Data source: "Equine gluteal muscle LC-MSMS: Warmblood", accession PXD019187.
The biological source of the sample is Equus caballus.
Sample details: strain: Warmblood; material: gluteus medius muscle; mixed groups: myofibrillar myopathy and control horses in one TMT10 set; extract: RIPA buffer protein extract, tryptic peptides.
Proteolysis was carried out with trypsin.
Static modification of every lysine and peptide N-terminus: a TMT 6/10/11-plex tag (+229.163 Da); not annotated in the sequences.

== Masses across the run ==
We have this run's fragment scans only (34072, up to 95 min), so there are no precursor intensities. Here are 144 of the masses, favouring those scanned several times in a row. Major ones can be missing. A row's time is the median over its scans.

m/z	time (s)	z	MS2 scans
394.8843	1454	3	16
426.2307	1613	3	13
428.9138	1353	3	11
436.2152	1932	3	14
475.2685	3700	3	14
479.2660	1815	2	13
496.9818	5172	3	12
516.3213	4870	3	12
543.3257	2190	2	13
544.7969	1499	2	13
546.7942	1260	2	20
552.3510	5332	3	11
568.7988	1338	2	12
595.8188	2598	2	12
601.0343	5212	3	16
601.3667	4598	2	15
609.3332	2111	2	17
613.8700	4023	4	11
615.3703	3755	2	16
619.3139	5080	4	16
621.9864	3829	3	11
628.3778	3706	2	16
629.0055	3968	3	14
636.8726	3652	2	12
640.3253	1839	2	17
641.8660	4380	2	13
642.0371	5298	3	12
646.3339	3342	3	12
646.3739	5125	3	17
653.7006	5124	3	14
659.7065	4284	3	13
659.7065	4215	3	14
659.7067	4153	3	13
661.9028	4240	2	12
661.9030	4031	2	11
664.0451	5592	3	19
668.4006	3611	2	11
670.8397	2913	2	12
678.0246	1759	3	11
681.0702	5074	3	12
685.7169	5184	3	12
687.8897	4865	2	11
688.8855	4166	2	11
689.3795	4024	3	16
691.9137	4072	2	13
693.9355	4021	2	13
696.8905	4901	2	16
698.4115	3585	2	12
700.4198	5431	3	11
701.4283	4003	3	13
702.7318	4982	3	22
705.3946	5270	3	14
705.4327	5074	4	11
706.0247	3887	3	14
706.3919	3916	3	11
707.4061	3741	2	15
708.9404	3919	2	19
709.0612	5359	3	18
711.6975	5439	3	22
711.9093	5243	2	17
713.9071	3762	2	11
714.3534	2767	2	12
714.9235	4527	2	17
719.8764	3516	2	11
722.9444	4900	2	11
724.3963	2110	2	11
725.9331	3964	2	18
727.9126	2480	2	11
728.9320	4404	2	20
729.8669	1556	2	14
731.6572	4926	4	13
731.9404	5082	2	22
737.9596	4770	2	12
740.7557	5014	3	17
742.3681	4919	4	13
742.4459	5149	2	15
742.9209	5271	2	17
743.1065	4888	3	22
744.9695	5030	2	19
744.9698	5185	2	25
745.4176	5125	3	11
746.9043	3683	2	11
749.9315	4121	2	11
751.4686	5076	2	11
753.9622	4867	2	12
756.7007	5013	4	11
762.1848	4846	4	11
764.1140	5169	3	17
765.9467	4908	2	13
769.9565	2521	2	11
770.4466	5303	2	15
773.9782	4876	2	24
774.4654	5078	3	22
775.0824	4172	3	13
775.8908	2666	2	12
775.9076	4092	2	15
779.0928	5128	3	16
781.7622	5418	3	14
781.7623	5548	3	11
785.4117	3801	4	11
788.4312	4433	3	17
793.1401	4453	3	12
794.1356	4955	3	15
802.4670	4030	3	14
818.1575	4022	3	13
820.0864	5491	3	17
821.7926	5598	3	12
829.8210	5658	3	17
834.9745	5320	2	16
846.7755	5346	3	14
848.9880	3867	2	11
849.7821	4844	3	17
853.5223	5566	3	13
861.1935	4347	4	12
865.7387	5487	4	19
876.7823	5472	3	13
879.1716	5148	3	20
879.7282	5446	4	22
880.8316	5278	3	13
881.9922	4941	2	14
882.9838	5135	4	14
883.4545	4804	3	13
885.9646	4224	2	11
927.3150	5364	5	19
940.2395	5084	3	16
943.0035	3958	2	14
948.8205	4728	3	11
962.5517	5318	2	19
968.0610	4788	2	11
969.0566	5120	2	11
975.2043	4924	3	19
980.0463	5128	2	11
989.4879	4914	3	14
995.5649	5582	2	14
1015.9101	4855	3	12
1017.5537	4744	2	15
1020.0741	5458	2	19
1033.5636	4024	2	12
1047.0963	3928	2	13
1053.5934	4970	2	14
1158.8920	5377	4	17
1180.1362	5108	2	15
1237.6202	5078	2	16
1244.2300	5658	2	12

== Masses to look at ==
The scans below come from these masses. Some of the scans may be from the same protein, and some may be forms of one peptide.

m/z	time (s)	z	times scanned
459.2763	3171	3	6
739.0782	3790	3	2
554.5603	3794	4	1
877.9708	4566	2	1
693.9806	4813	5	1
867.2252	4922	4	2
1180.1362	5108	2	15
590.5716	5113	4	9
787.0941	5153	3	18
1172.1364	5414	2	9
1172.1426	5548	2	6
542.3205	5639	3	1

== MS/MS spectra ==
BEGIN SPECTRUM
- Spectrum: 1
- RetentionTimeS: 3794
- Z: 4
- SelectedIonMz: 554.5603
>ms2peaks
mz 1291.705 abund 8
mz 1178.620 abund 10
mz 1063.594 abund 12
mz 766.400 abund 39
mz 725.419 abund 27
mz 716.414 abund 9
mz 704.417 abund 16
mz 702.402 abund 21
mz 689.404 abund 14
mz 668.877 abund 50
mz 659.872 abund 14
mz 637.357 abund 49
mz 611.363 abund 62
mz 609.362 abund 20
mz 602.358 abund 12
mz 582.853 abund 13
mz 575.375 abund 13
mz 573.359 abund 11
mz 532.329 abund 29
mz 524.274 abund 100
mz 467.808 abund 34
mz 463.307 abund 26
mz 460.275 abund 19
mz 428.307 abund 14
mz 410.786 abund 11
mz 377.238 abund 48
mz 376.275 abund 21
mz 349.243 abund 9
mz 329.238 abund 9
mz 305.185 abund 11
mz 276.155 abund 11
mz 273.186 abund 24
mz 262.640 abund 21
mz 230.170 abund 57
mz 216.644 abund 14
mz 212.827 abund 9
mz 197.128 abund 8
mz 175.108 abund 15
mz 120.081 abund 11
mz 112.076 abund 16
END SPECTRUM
Peptide candidates:
- FM[+15.9949]IELDGTENKSK - 99%
Source protein: Beta-enolase (ENO3, F7C959)
Ion assignments: 120.081 -> F immonium | 230.170 -> tag ion | 349.243 -> a1 | 376.275 -> y1 | 377.238 -> b1 | 410.786 -> y3++ | 460.275 -> b2-CH4SO | 463.307 -> y2 | 467.808 -> y4++ | 524.274 -> b2 | 532.329 -> y5++ | 573.359 -> b3-CH4SO | 582.853 -> y6++ | 602.358 -> y7-H2O++ | 609.362 -> a3 | 611.363 -> y7++ | 637.357 -> b3 | 659.872 -> y8-H2O++ | 668.877 -> y8++ | 702.402 -> b4-CH4SO | 716.414 -> y9-H2O++ | 725.419 -> y9++ | 766.400 -> b4

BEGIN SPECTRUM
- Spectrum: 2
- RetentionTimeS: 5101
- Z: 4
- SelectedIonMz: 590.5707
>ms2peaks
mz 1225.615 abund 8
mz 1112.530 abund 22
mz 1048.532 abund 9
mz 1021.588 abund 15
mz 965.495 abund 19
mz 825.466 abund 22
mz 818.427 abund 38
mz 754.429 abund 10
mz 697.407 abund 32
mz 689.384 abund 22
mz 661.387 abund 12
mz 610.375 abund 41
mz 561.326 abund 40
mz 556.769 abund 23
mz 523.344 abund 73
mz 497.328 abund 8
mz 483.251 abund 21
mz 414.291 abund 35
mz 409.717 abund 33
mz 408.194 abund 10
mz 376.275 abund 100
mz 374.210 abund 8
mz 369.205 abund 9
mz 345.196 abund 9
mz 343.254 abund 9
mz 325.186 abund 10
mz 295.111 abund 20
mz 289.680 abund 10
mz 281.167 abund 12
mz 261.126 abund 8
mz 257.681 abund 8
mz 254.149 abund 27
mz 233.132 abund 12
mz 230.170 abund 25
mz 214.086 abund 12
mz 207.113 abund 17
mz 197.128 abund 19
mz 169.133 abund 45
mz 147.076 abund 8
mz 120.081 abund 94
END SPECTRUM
Peptide candidates:
- LAM[+15.9949]QEFM[+15.9949]ILPVGASSFK - 99%
Source protein: Beta-enolase (ENO3, F7C959)
Ion assignments: 120.081 -> F immonium | 169.133 -> internal-PV-CO | 197.128 -> internal-PV | 230.170 -> tag ion | 233.132 -> internal-M[+15.9949]I-CO | 254.149 -> internal-PVG | 261.126 -> internal-M[+15.9949]I | 295.111 -> internal-FM[+15.9949] | 325.186 -> internal-PVGA | 343.254 -> b1 | 374.210 -> internal-M[+15.9949]IL | 376.275 -> y1 | 408.194 -> internal-FM[+15.9949]I | 414.291 -> b2 | 497.328 -> b3-CH4SO | 523.344 -> y2 | 561.326 -> b3 | 610.375 -> y3 | 661.387 -> a4 | 689.384 -> b4 | 697.407 -> y4 | 754.429 -> b5-CH4SO | 818.427 -> b5 | 825.466 -> y6 | 965.495 -> b6 | 1021.588 -> y8 | 1048.532 -> b7-CH4SO | 1112.530 -> b7 | 1225.615 -> b8

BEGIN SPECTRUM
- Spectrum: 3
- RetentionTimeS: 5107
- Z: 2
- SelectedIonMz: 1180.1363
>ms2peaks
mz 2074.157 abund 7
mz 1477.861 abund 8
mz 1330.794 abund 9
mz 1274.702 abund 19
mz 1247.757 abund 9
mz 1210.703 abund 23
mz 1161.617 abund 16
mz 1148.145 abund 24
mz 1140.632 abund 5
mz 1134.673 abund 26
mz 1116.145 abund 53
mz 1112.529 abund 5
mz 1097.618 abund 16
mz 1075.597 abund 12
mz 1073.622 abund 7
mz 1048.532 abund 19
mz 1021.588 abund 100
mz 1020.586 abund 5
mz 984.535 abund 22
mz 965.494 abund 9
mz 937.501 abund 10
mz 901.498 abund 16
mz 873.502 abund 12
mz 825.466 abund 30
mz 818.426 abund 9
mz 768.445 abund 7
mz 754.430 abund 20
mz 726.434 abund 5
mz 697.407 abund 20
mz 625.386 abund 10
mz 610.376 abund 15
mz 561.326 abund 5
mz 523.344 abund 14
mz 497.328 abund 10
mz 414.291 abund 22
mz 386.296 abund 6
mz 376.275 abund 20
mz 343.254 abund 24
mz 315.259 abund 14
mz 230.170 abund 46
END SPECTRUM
Same neutral mass as scan 2, in a different charge state and at about the same time. The peaks in common include that scan's b6, b7, y1, y2, y3, y4, y6 and y8.
Peptide candidates:
- LAM[+15.9949]QEFM[+15.9949]ILPVGASSFK - 99%
Source protein: Beta-enolase (ENO3, F7C959)
Ion assignments: 230.170 -> tag ion | 315.259 -> a1 | 343.254 -> b1 | 376.275 -> y1 | 386.296 -> a2 | 414.291 -> b2 | 497.328 -> b3-CH4SO | 523.344 -> y2 | 561.326 -> b3 | 610.376 -> y3 | 625.386 -> b4-CH4SO | 697.407 -> y4 | 754.430 -> b5-CH4SO | 768.445 -> y5 | 818.426 -> b5 | 825.466 -> y6 | 901.498 -> b6-CH4SO | 937.501 -> a6 | 965.494 -> b6 | 1021.588 -> y8 | 1048.532 -> b7-CH4SO | 1112.529 -> b7 | 1134.673 -> y9 | 1148.145 -> parent-CH4SO++ | 1161.617 -> b8-CH4SO | 1247.757 -> y10 | 1274.702 -> b9-CH4SO | 1330.794 -> y11-CH4SO | 1477.861 -> y12-CH4SO

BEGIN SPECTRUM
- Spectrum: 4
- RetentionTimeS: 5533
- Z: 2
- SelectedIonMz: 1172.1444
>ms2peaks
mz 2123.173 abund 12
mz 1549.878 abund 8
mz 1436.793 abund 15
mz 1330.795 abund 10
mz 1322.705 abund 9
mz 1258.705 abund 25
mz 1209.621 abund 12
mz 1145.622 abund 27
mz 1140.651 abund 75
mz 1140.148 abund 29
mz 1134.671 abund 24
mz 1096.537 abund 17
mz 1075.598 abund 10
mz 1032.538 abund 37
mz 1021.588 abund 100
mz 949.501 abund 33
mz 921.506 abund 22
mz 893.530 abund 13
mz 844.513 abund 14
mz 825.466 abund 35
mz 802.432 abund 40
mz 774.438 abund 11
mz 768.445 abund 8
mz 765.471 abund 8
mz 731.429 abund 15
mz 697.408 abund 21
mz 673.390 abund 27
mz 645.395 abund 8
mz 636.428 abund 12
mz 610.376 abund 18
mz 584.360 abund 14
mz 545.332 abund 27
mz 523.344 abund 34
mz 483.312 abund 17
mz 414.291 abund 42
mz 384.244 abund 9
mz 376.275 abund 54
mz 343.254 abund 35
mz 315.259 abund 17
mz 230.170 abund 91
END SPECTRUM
Compared with scan 2, the neutral mass is about 15.98 Da lighter. The peaks in common include scan 2's b1, b2, y1, y2, y3, y4, y6 and y8. Moved by the same mass: that scan's b4 to 673.390, b5 to 802.432, b6 to 949.501, b7 to 1096.537, b8 to 1209.621.
Peptide candidates:
- LAMQEFM[+15.9949]ILPVGASSFK - 99%
Source protein: Beta-enolase (ENO3, F7C959)
Ion assignments: 230.170 -> tag ion | 315.259 -> a1 | 343.254 -> b1 | 376.275 -> y1 | 414.291 -> b2 | 523.344 -> y2 | 545.332 -> b3 | 610.376 -> y3 | 645.395 -> a4 | 673.390 -> b4 | 697.408 -> y4 | 768.445 -> y5 | 774.438 -> a5 | 802.432 -> b5 | 825.466 -> y6 | 921.506 -> a6 | 949.501 -> b6 | 1021.588 -> y8 | 1032.538 -> b7-CH4SO | 1096.537 -> b7 | 1134.671 -> y9 | 1140.148 -> parent-CH4SO++ | 1140.651 -> parent-CH4SO++ isotope | 1145.622 -> b8-CH4SO | 1209.621 -> b8 | 1258.705 -> b9-CH4SO | 1322.705 -> b9 | 1330.795 -> y11-CH4SO

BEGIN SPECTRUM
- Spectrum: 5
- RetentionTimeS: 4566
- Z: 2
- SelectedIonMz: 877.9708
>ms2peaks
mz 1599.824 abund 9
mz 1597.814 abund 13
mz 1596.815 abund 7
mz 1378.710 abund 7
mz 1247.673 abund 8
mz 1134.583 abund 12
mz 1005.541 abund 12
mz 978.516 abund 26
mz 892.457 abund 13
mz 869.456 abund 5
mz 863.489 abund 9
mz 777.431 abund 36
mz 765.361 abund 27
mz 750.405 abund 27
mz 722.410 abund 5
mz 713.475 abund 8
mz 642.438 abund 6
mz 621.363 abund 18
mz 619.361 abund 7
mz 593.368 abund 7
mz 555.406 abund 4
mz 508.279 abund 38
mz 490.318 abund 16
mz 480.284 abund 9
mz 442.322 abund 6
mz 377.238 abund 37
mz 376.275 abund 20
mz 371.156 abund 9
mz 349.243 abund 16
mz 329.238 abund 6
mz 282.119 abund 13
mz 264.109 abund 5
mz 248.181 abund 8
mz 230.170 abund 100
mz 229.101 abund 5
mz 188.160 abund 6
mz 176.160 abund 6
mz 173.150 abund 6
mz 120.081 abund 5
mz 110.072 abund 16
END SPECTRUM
Peptide candidates:
- FMIELDGTENK - 99%
Source protein: Beta-enolase (ENO3, F7C959)
Ion assignments: 120.081 -> F immonium | 230.170 -> tag ion | 349.243 -> a1 | 376.275 -> y1 | 377.238 -> b1 | 480.284 -> a2 | 490.318 -> y2 | 508.279 -> b2 | 593.368 -> a3 | 619.361 -> y3 | 621.363 -> b3 | 722.410 -> a4 | 750.405 -> b4 | 777.431 -> y5 | 863.489 -> b5 | 869.456 -> parent-NH3++ | 892.457 -> y6 | 978.516 -> b6 | 1005.541 -> y7 | 1134.583 -> y8 | 1247.673 -> y9 | 1378.710 -> y10

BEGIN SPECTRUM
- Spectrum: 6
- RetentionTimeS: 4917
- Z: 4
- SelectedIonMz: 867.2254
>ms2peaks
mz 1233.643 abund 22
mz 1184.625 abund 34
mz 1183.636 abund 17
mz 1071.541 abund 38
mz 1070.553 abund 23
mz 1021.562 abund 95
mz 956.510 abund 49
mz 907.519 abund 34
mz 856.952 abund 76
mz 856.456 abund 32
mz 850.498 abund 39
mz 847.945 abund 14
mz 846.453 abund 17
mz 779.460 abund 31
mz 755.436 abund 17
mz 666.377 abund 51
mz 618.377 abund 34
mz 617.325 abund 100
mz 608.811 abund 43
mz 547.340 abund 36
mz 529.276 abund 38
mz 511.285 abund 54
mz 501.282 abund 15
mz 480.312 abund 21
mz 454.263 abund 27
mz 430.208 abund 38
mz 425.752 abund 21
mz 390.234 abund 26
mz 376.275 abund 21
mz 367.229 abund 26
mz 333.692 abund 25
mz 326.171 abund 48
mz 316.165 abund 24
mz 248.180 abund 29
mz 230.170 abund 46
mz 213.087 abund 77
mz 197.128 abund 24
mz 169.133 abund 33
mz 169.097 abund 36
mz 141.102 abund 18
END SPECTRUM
Peptide candidates:
- HIADLAGNPDLVLPVPAFNVINGGSHAGNK - 99%
Source protein: Beta-enolase (ENO3, F7C959)
Ion assignments: 141.102 -> internal-PA-CO | 169.097 -> internal-PA | 169.133 -> internal-PV-CO | 197.128 -> internal-PV | 213.087 -> internal-PD | 230.170 -> tag ion | 316.165 -> internal-PAF | 326.171 -> internal-PDL | 333.692 -> b4++ | 367.229 -> b1 | 376.275 -> y1 | 390.234 -> b5++ | 425.752 -> b6++ | 430.208 -> internal-PAFN | 454.263 -> b7++ | 480.312 -> b2 | 511.285 -> b8++ | 529.276 -> internal-PAFNV | 547.340 -> y3 | 608.811 -> b10-NH3++ | 617.325 -> b10++ | 618.377 -> y4 | 666.377 -> b4 | 755.436 -> y5 | 779.460 -> b5 | 847.945 -> y15-NH3++ | 850.498 -> b6 | 856.456 -> y15++ | 907.519 -> b7 | 956.510 -> y8 | 1021.562 -> b8 | 1070.553 -> y9 | 1183.636 -> y10 | 1233.643 -> b10

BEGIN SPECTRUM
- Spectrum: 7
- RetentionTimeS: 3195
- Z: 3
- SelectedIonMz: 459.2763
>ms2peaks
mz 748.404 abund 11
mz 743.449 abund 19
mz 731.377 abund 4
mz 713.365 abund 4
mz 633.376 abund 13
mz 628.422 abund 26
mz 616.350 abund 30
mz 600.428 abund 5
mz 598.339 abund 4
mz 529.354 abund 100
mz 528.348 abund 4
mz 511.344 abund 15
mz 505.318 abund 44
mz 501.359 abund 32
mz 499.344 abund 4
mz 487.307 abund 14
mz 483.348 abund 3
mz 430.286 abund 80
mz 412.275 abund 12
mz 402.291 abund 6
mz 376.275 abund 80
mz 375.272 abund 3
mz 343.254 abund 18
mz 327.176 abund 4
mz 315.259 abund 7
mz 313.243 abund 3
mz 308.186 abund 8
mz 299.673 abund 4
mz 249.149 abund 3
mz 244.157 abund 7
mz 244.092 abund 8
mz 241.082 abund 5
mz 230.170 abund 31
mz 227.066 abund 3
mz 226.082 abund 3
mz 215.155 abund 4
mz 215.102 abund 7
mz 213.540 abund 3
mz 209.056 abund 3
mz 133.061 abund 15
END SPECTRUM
Peptide candidates:
- LSVVDQEK - 99%
Source protein: Beta-enolase (ENO3, F7C959)
Ion assignments: 215.102 -> internal-VD | 230.170 -> tag ion | 244.092 -> internal-DQ | 244.157 -> y2-H2O++ | 308.186 -> y3-H2O++ | 315.259 -> a1 | 343.254 -> b1 | 376.275 -> y1 | 402.291 -> a2 | 412.275 -> b2-H2O | 430.286 -> b2 | 487.307 -> y2-H2O | 501.359 -> a3 | 505.318 -> y2 | 511.344 -> b3-H2O | 529.354 -> b3 | 600.428 -> a4 | 616.350 -> y3-NH3 | 628.422 -> b4 | 633.376 -> y3 | 731.377 -> y4-NH3 | 743.449 -> b5 | 748.404 -> y4

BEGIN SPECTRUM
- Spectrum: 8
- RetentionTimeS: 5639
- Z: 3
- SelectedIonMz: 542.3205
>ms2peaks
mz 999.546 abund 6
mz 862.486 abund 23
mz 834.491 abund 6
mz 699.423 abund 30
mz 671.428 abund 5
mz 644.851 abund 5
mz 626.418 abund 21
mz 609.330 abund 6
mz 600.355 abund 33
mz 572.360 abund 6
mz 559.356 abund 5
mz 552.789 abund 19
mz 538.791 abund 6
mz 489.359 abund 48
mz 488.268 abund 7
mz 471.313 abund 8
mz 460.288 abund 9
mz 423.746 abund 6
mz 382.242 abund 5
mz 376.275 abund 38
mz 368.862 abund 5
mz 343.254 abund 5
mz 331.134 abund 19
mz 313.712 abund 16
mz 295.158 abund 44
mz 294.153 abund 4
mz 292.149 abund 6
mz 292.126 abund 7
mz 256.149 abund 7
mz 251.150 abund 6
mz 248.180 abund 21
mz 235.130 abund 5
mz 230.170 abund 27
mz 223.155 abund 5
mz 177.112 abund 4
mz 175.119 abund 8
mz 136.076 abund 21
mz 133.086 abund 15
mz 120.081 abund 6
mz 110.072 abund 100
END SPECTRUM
Peptide candidates:
- IGAEVYHHLK - 99%
Source protein: Beta-enolase (ENO3, F7C959)
Ion assignments: 110.072 -> H immonium | 136.076 -> Y immonium | 223.155 -> internal-HL-CO | 230.170 -> tag ion | 251.150 -> internal-HL | 313.712 -> y3++ | 343.254 -> b1 | 376.275 -> y1 | 382.242 -> y4++ | 471.313 -> b3 | 489.359 -> y2 | 572.360 -> a4 | 600.355 -> b4 | 626.418 -> y3 | 671.428 -> a5 | 699.423 -> b5 | 834.491 -> a6 | 862.486 -> b6 | 999.546 -> b7

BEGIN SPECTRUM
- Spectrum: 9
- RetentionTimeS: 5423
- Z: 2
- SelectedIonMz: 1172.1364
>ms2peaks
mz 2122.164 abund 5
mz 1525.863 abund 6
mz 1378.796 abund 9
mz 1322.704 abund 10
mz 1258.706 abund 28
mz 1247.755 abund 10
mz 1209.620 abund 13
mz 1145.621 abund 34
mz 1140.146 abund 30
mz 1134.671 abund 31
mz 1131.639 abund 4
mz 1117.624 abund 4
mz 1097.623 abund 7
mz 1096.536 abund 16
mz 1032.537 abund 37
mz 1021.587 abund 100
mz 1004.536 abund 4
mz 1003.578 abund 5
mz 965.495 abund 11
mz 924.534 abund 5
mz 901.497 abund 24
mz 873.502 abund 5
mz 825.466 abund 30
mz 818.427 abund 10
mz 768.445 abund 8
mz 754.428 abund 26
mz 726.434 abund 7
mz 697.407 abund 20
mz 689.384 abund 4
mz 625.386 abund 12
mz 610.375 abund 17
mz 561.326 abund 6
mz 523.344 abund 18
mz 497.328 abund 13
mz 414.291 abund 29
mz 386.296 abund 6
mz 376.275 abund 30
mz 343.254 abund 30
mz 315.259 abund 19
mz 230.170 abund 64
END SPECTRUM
Same precursor as scan 4, but 2 min earlier. A modification may sit on another residue here, which would move the fragments between the two sites. Shared peaks include that scan's y1, y2, y3, y4, y5, y6, y8 and y9.
Peptide candidates:
- LAM[+15.9949]QEFMILPVGASSFK - 99%
Source protein: Beta-enolase (ENO3, F7C959)
Ion assignments: 230.170 -> tag ion | 315.259 -> a1 | 343.254 -> b1 | 376.275 -> y1 | 386.296 -> a2 | 414.291 -> b2 | 497.328 -> b3-CH4SO | 523.344 -> y2 | 561.326 -> b3 | 610.375 -> y3 | 625.386 -> b4-CH4SO | 689.384 -> b4 | 697.407 -> y4 | 754.428 -> y12-H2O++ | 768.445 -> y5 | 818.427 -> b5 | 825.466 -> y6 | 901.497 -> b6-CH4SO | 924.534 -> y7 | 965.495 -> b6 | 1003.578 -> y8-H2O | 1021.587 -> y8 | 1032.537 -> b7-CH4SO | 1096.536 -> b7 | 1134.671 -> y9 | 1140.146 -> parent-CH4SO++ | 1145.621 -> b8-CH4SO | 1209.620 -> b8 | 1247.755 -> y10 | 1258.706 -> b9-CH4SO | 1322.704 -> b9 | 1378.796 -> y11 | 1525.863 -> y12

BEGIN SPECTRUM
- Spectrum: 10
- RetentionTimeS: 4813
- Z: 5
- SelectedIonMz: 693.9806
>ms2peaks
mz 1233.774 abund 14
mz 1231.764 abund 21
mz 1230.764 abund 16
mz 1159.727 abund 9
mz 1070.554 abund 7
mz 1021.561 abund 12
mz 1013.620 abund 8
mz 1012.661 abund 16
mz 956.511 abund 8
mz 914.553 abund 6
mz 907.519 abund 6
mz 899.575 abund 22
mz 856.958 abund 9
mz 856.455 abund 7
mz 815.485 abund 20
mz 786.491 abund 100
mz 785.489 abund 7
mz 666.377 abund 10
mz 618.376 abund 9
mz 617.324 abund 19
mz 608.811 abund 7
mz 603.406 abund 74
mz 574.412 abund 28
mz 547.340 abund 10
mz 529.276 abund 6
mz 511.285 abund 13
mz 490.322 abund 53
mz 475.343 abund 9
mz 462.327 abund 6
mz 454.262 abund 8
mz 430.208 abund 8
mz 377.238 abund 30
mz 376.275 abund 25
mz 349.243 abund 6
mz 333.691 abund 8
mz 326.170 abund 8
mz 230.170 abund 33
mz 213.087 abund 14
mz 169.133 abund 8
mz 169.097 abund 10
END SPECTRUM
The same neutral mass as scan 6, at another charge, but 2 min earlier. The peaks in common include scan 6's b8++, b10++, y1, y3, y4, y8, y9 and y15++.
Peptide candidates:
- HIADLAGNPDLVLPVPAFNVINGGSHAGNK - 90%
Source protein: Beta-enolase (ENO3, F7C959)
Ion assignments: 230.170 -> tag ion | 326.170 -> internal-PDL | 333.691 -> b4++ | 376.275 -> y1 | 430.208 -> internal-PAFN | 454.262 -> b7++ | 490.322 -> y2 | 511.285 -> b8++ | 529.276 -> internal-PAFNV | 547.340 -> y3 | 608.811 -> b10-NH3++ | 617.324 -> b10++ | 618.376 -> y4 | 666.377 -> b4 | 856.455 -> y15++ | 856.958 -> y15++ isotope | 907.519 -> b7 | 956.511 -> y8 | 1021.561 -> b8 | 1070.554 -> y9

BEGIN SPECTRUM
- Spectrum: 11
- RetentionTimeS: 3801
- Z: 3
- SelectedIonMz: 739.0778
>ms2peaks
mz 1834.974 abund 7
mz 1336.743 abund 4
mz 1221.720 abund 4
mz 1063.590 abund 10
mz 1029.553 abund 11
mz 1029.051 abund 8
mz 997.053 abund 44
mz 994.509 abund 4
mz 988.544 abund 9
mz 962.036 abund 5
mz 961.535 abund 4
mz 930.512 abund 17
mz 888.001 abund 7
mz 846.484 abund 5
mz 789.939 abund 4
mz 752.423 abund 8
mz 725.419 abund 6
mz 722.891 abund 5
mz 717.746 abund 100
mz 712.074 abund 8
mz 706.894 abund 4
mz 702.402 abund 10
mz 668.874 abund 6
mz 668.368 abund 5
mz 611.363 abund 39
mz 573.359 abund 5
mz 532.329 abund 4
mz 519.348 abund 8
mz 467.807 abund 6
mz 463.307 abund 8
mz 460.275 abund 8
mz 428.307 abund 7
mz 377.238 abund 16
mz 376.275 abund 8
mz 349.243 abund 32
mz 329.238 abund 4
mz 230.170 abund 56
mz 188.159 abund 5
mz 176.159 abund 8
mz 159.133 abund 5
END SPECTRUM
The same neutral mass as scan 1, at another charge and at about the same time. Recurring here: scan 1's b1, y1, y2, y4++, y5++, y7++, y8++ and y9++.
Peptide candidates:
- FM[+15.9949]IELDGTENKSK - 99%
Source protein: Beta-enolase (ENO3, F7C959)
Ion assignments: 230.170 -> tag ion | 349.243 -> a1 | 376.275 -> y1 | 377.238 -> b1 | 460.275 -> b2-CH4SO | 463.307 -> y2 | 467.807 -> y4++ | 532.329 -> y5++ | 573.359 -> b3-CH4SO | 611.363 -> y7++ | 668.874 -> y8++ | 702.402 -> b4-CH4SO | 717.746 -> parent-CH4SO+++ | 725.419 -> y9++ | 789.939 -> y10++ | 846.484 -> y11++ | 930.512 -> b6-CH4SO | 994.509 -> b6 | 1221.720 -> y7 | 1336.743 -> y8

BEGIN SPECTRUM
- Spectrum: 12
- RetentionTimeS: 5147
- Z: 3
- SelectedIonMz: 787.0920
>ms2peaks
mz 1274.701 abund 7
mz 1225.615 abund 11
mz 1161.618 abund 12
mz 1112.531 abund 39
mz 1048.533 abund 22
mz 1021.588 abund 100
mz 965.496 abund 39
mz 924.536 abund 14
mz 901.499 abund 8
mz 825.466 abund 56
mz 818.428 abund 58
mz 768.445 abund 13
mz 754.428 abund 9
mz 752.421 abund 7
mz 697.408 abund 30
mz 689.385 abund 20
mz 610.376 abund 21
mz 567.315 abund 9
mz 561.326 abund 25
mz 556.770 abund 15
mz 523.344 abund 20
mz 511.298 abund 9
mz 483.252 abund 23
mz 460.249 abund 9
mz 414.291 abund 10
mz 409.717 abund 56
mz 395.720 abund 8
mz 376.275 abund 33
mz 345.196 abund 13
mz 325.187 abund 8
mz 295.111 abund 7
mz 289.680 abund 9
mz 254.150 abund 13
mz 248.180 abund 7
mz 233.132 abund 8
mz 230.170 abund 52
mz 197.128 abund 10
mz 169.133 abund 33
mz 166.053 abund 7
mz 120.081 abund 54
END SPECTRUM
The same neutral mass as scan 2, in a different charge state. Shared peaks include scan 2's b7, b8, y1, y2, y3, y4, y6 and y8.
Peptide candidates:
- LAM[+15.9949]QEFM[+15.9949]ILPVGASSFK - 99%
Source protein: Beta-enolase (ENO3, F7C959)
Ion assignments: 120.081 -> F immonium | 169.133 -> internal-PV-CO | 197.128 -> internal-PV | 230.170 -> tag ion | 254.150 -> internal-PVG | 295.111 -> internal-FM[+15.9949] | 325.187 -> internal-PVGA | 376.275 -> y1 | 414.291 -> b2 | 511.298 -> y8++ | 523.344 -> y2 | 561.326 -> b3 | 610.376 -> y3 | 689.385 -> b4 | 697.408 -> y4 | 754.428 -> b5-CH4SO | 768.445 -> y5 | 818.428 -> b5 | 825.466 -> y6 | 901.499 -> b6-CH4SO | 924.536 -> y7 | 965.496 -> b6 | 1021.588 -> y8 | 1048.533 -> b7-CH4SO | 1112.531 -> b7 | 1161.618 -> b8-CH4SO | 1225.615 -> b8 | 1274.701 -> b9-CH4SO

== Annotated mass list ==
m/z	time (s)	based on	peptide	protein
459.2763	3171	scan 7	LSVVDQEK	ENO3
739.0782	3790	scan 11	FM[+15.9949]IELDGTENKSK	ENO3
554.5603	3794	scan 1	FM[+15.9949]IELDGTENKSK	ENO3
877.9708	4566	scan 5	FMIELDGTENK	ENO3
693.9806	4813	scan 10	HIADLAGNPDLVLPVPAFNVINGGSHAGNK	ENO3
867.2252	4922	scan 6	HIADLAGNPDLVLPVPAFNVINGGSHAGNK	ENO3
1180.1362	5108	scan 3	LAM[+15.9949]QEFM[+15.9949]ILPVGASSFK	ENO3
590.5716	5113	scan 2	LAM[+15.9949]QEFM[+15.9949]ILPVGASSFK	ENO3
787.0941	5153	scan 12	LAM[+15.9949]QEFM[+15.9949]ILPVGASSFK	ENO3
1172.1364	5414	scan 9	LAM[+15.9949]QEFMILPVGASSFK	ENO3
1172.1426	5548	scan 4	LAMQEFM[+15.9949]ILPVGASSFK	ENO3
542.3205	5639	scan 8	IGAEVYHHLK	ENO3

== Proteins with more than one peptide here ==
- Scans 1, 2, 3, 4, 5, 6, 7, 8, 9, 10, 11 and 12: 6 peptides of Beta-enolase (ENO3, F7C959). These scans cover residues 96-103, 107-119, 147-193 and 198-207 of its 448 residues.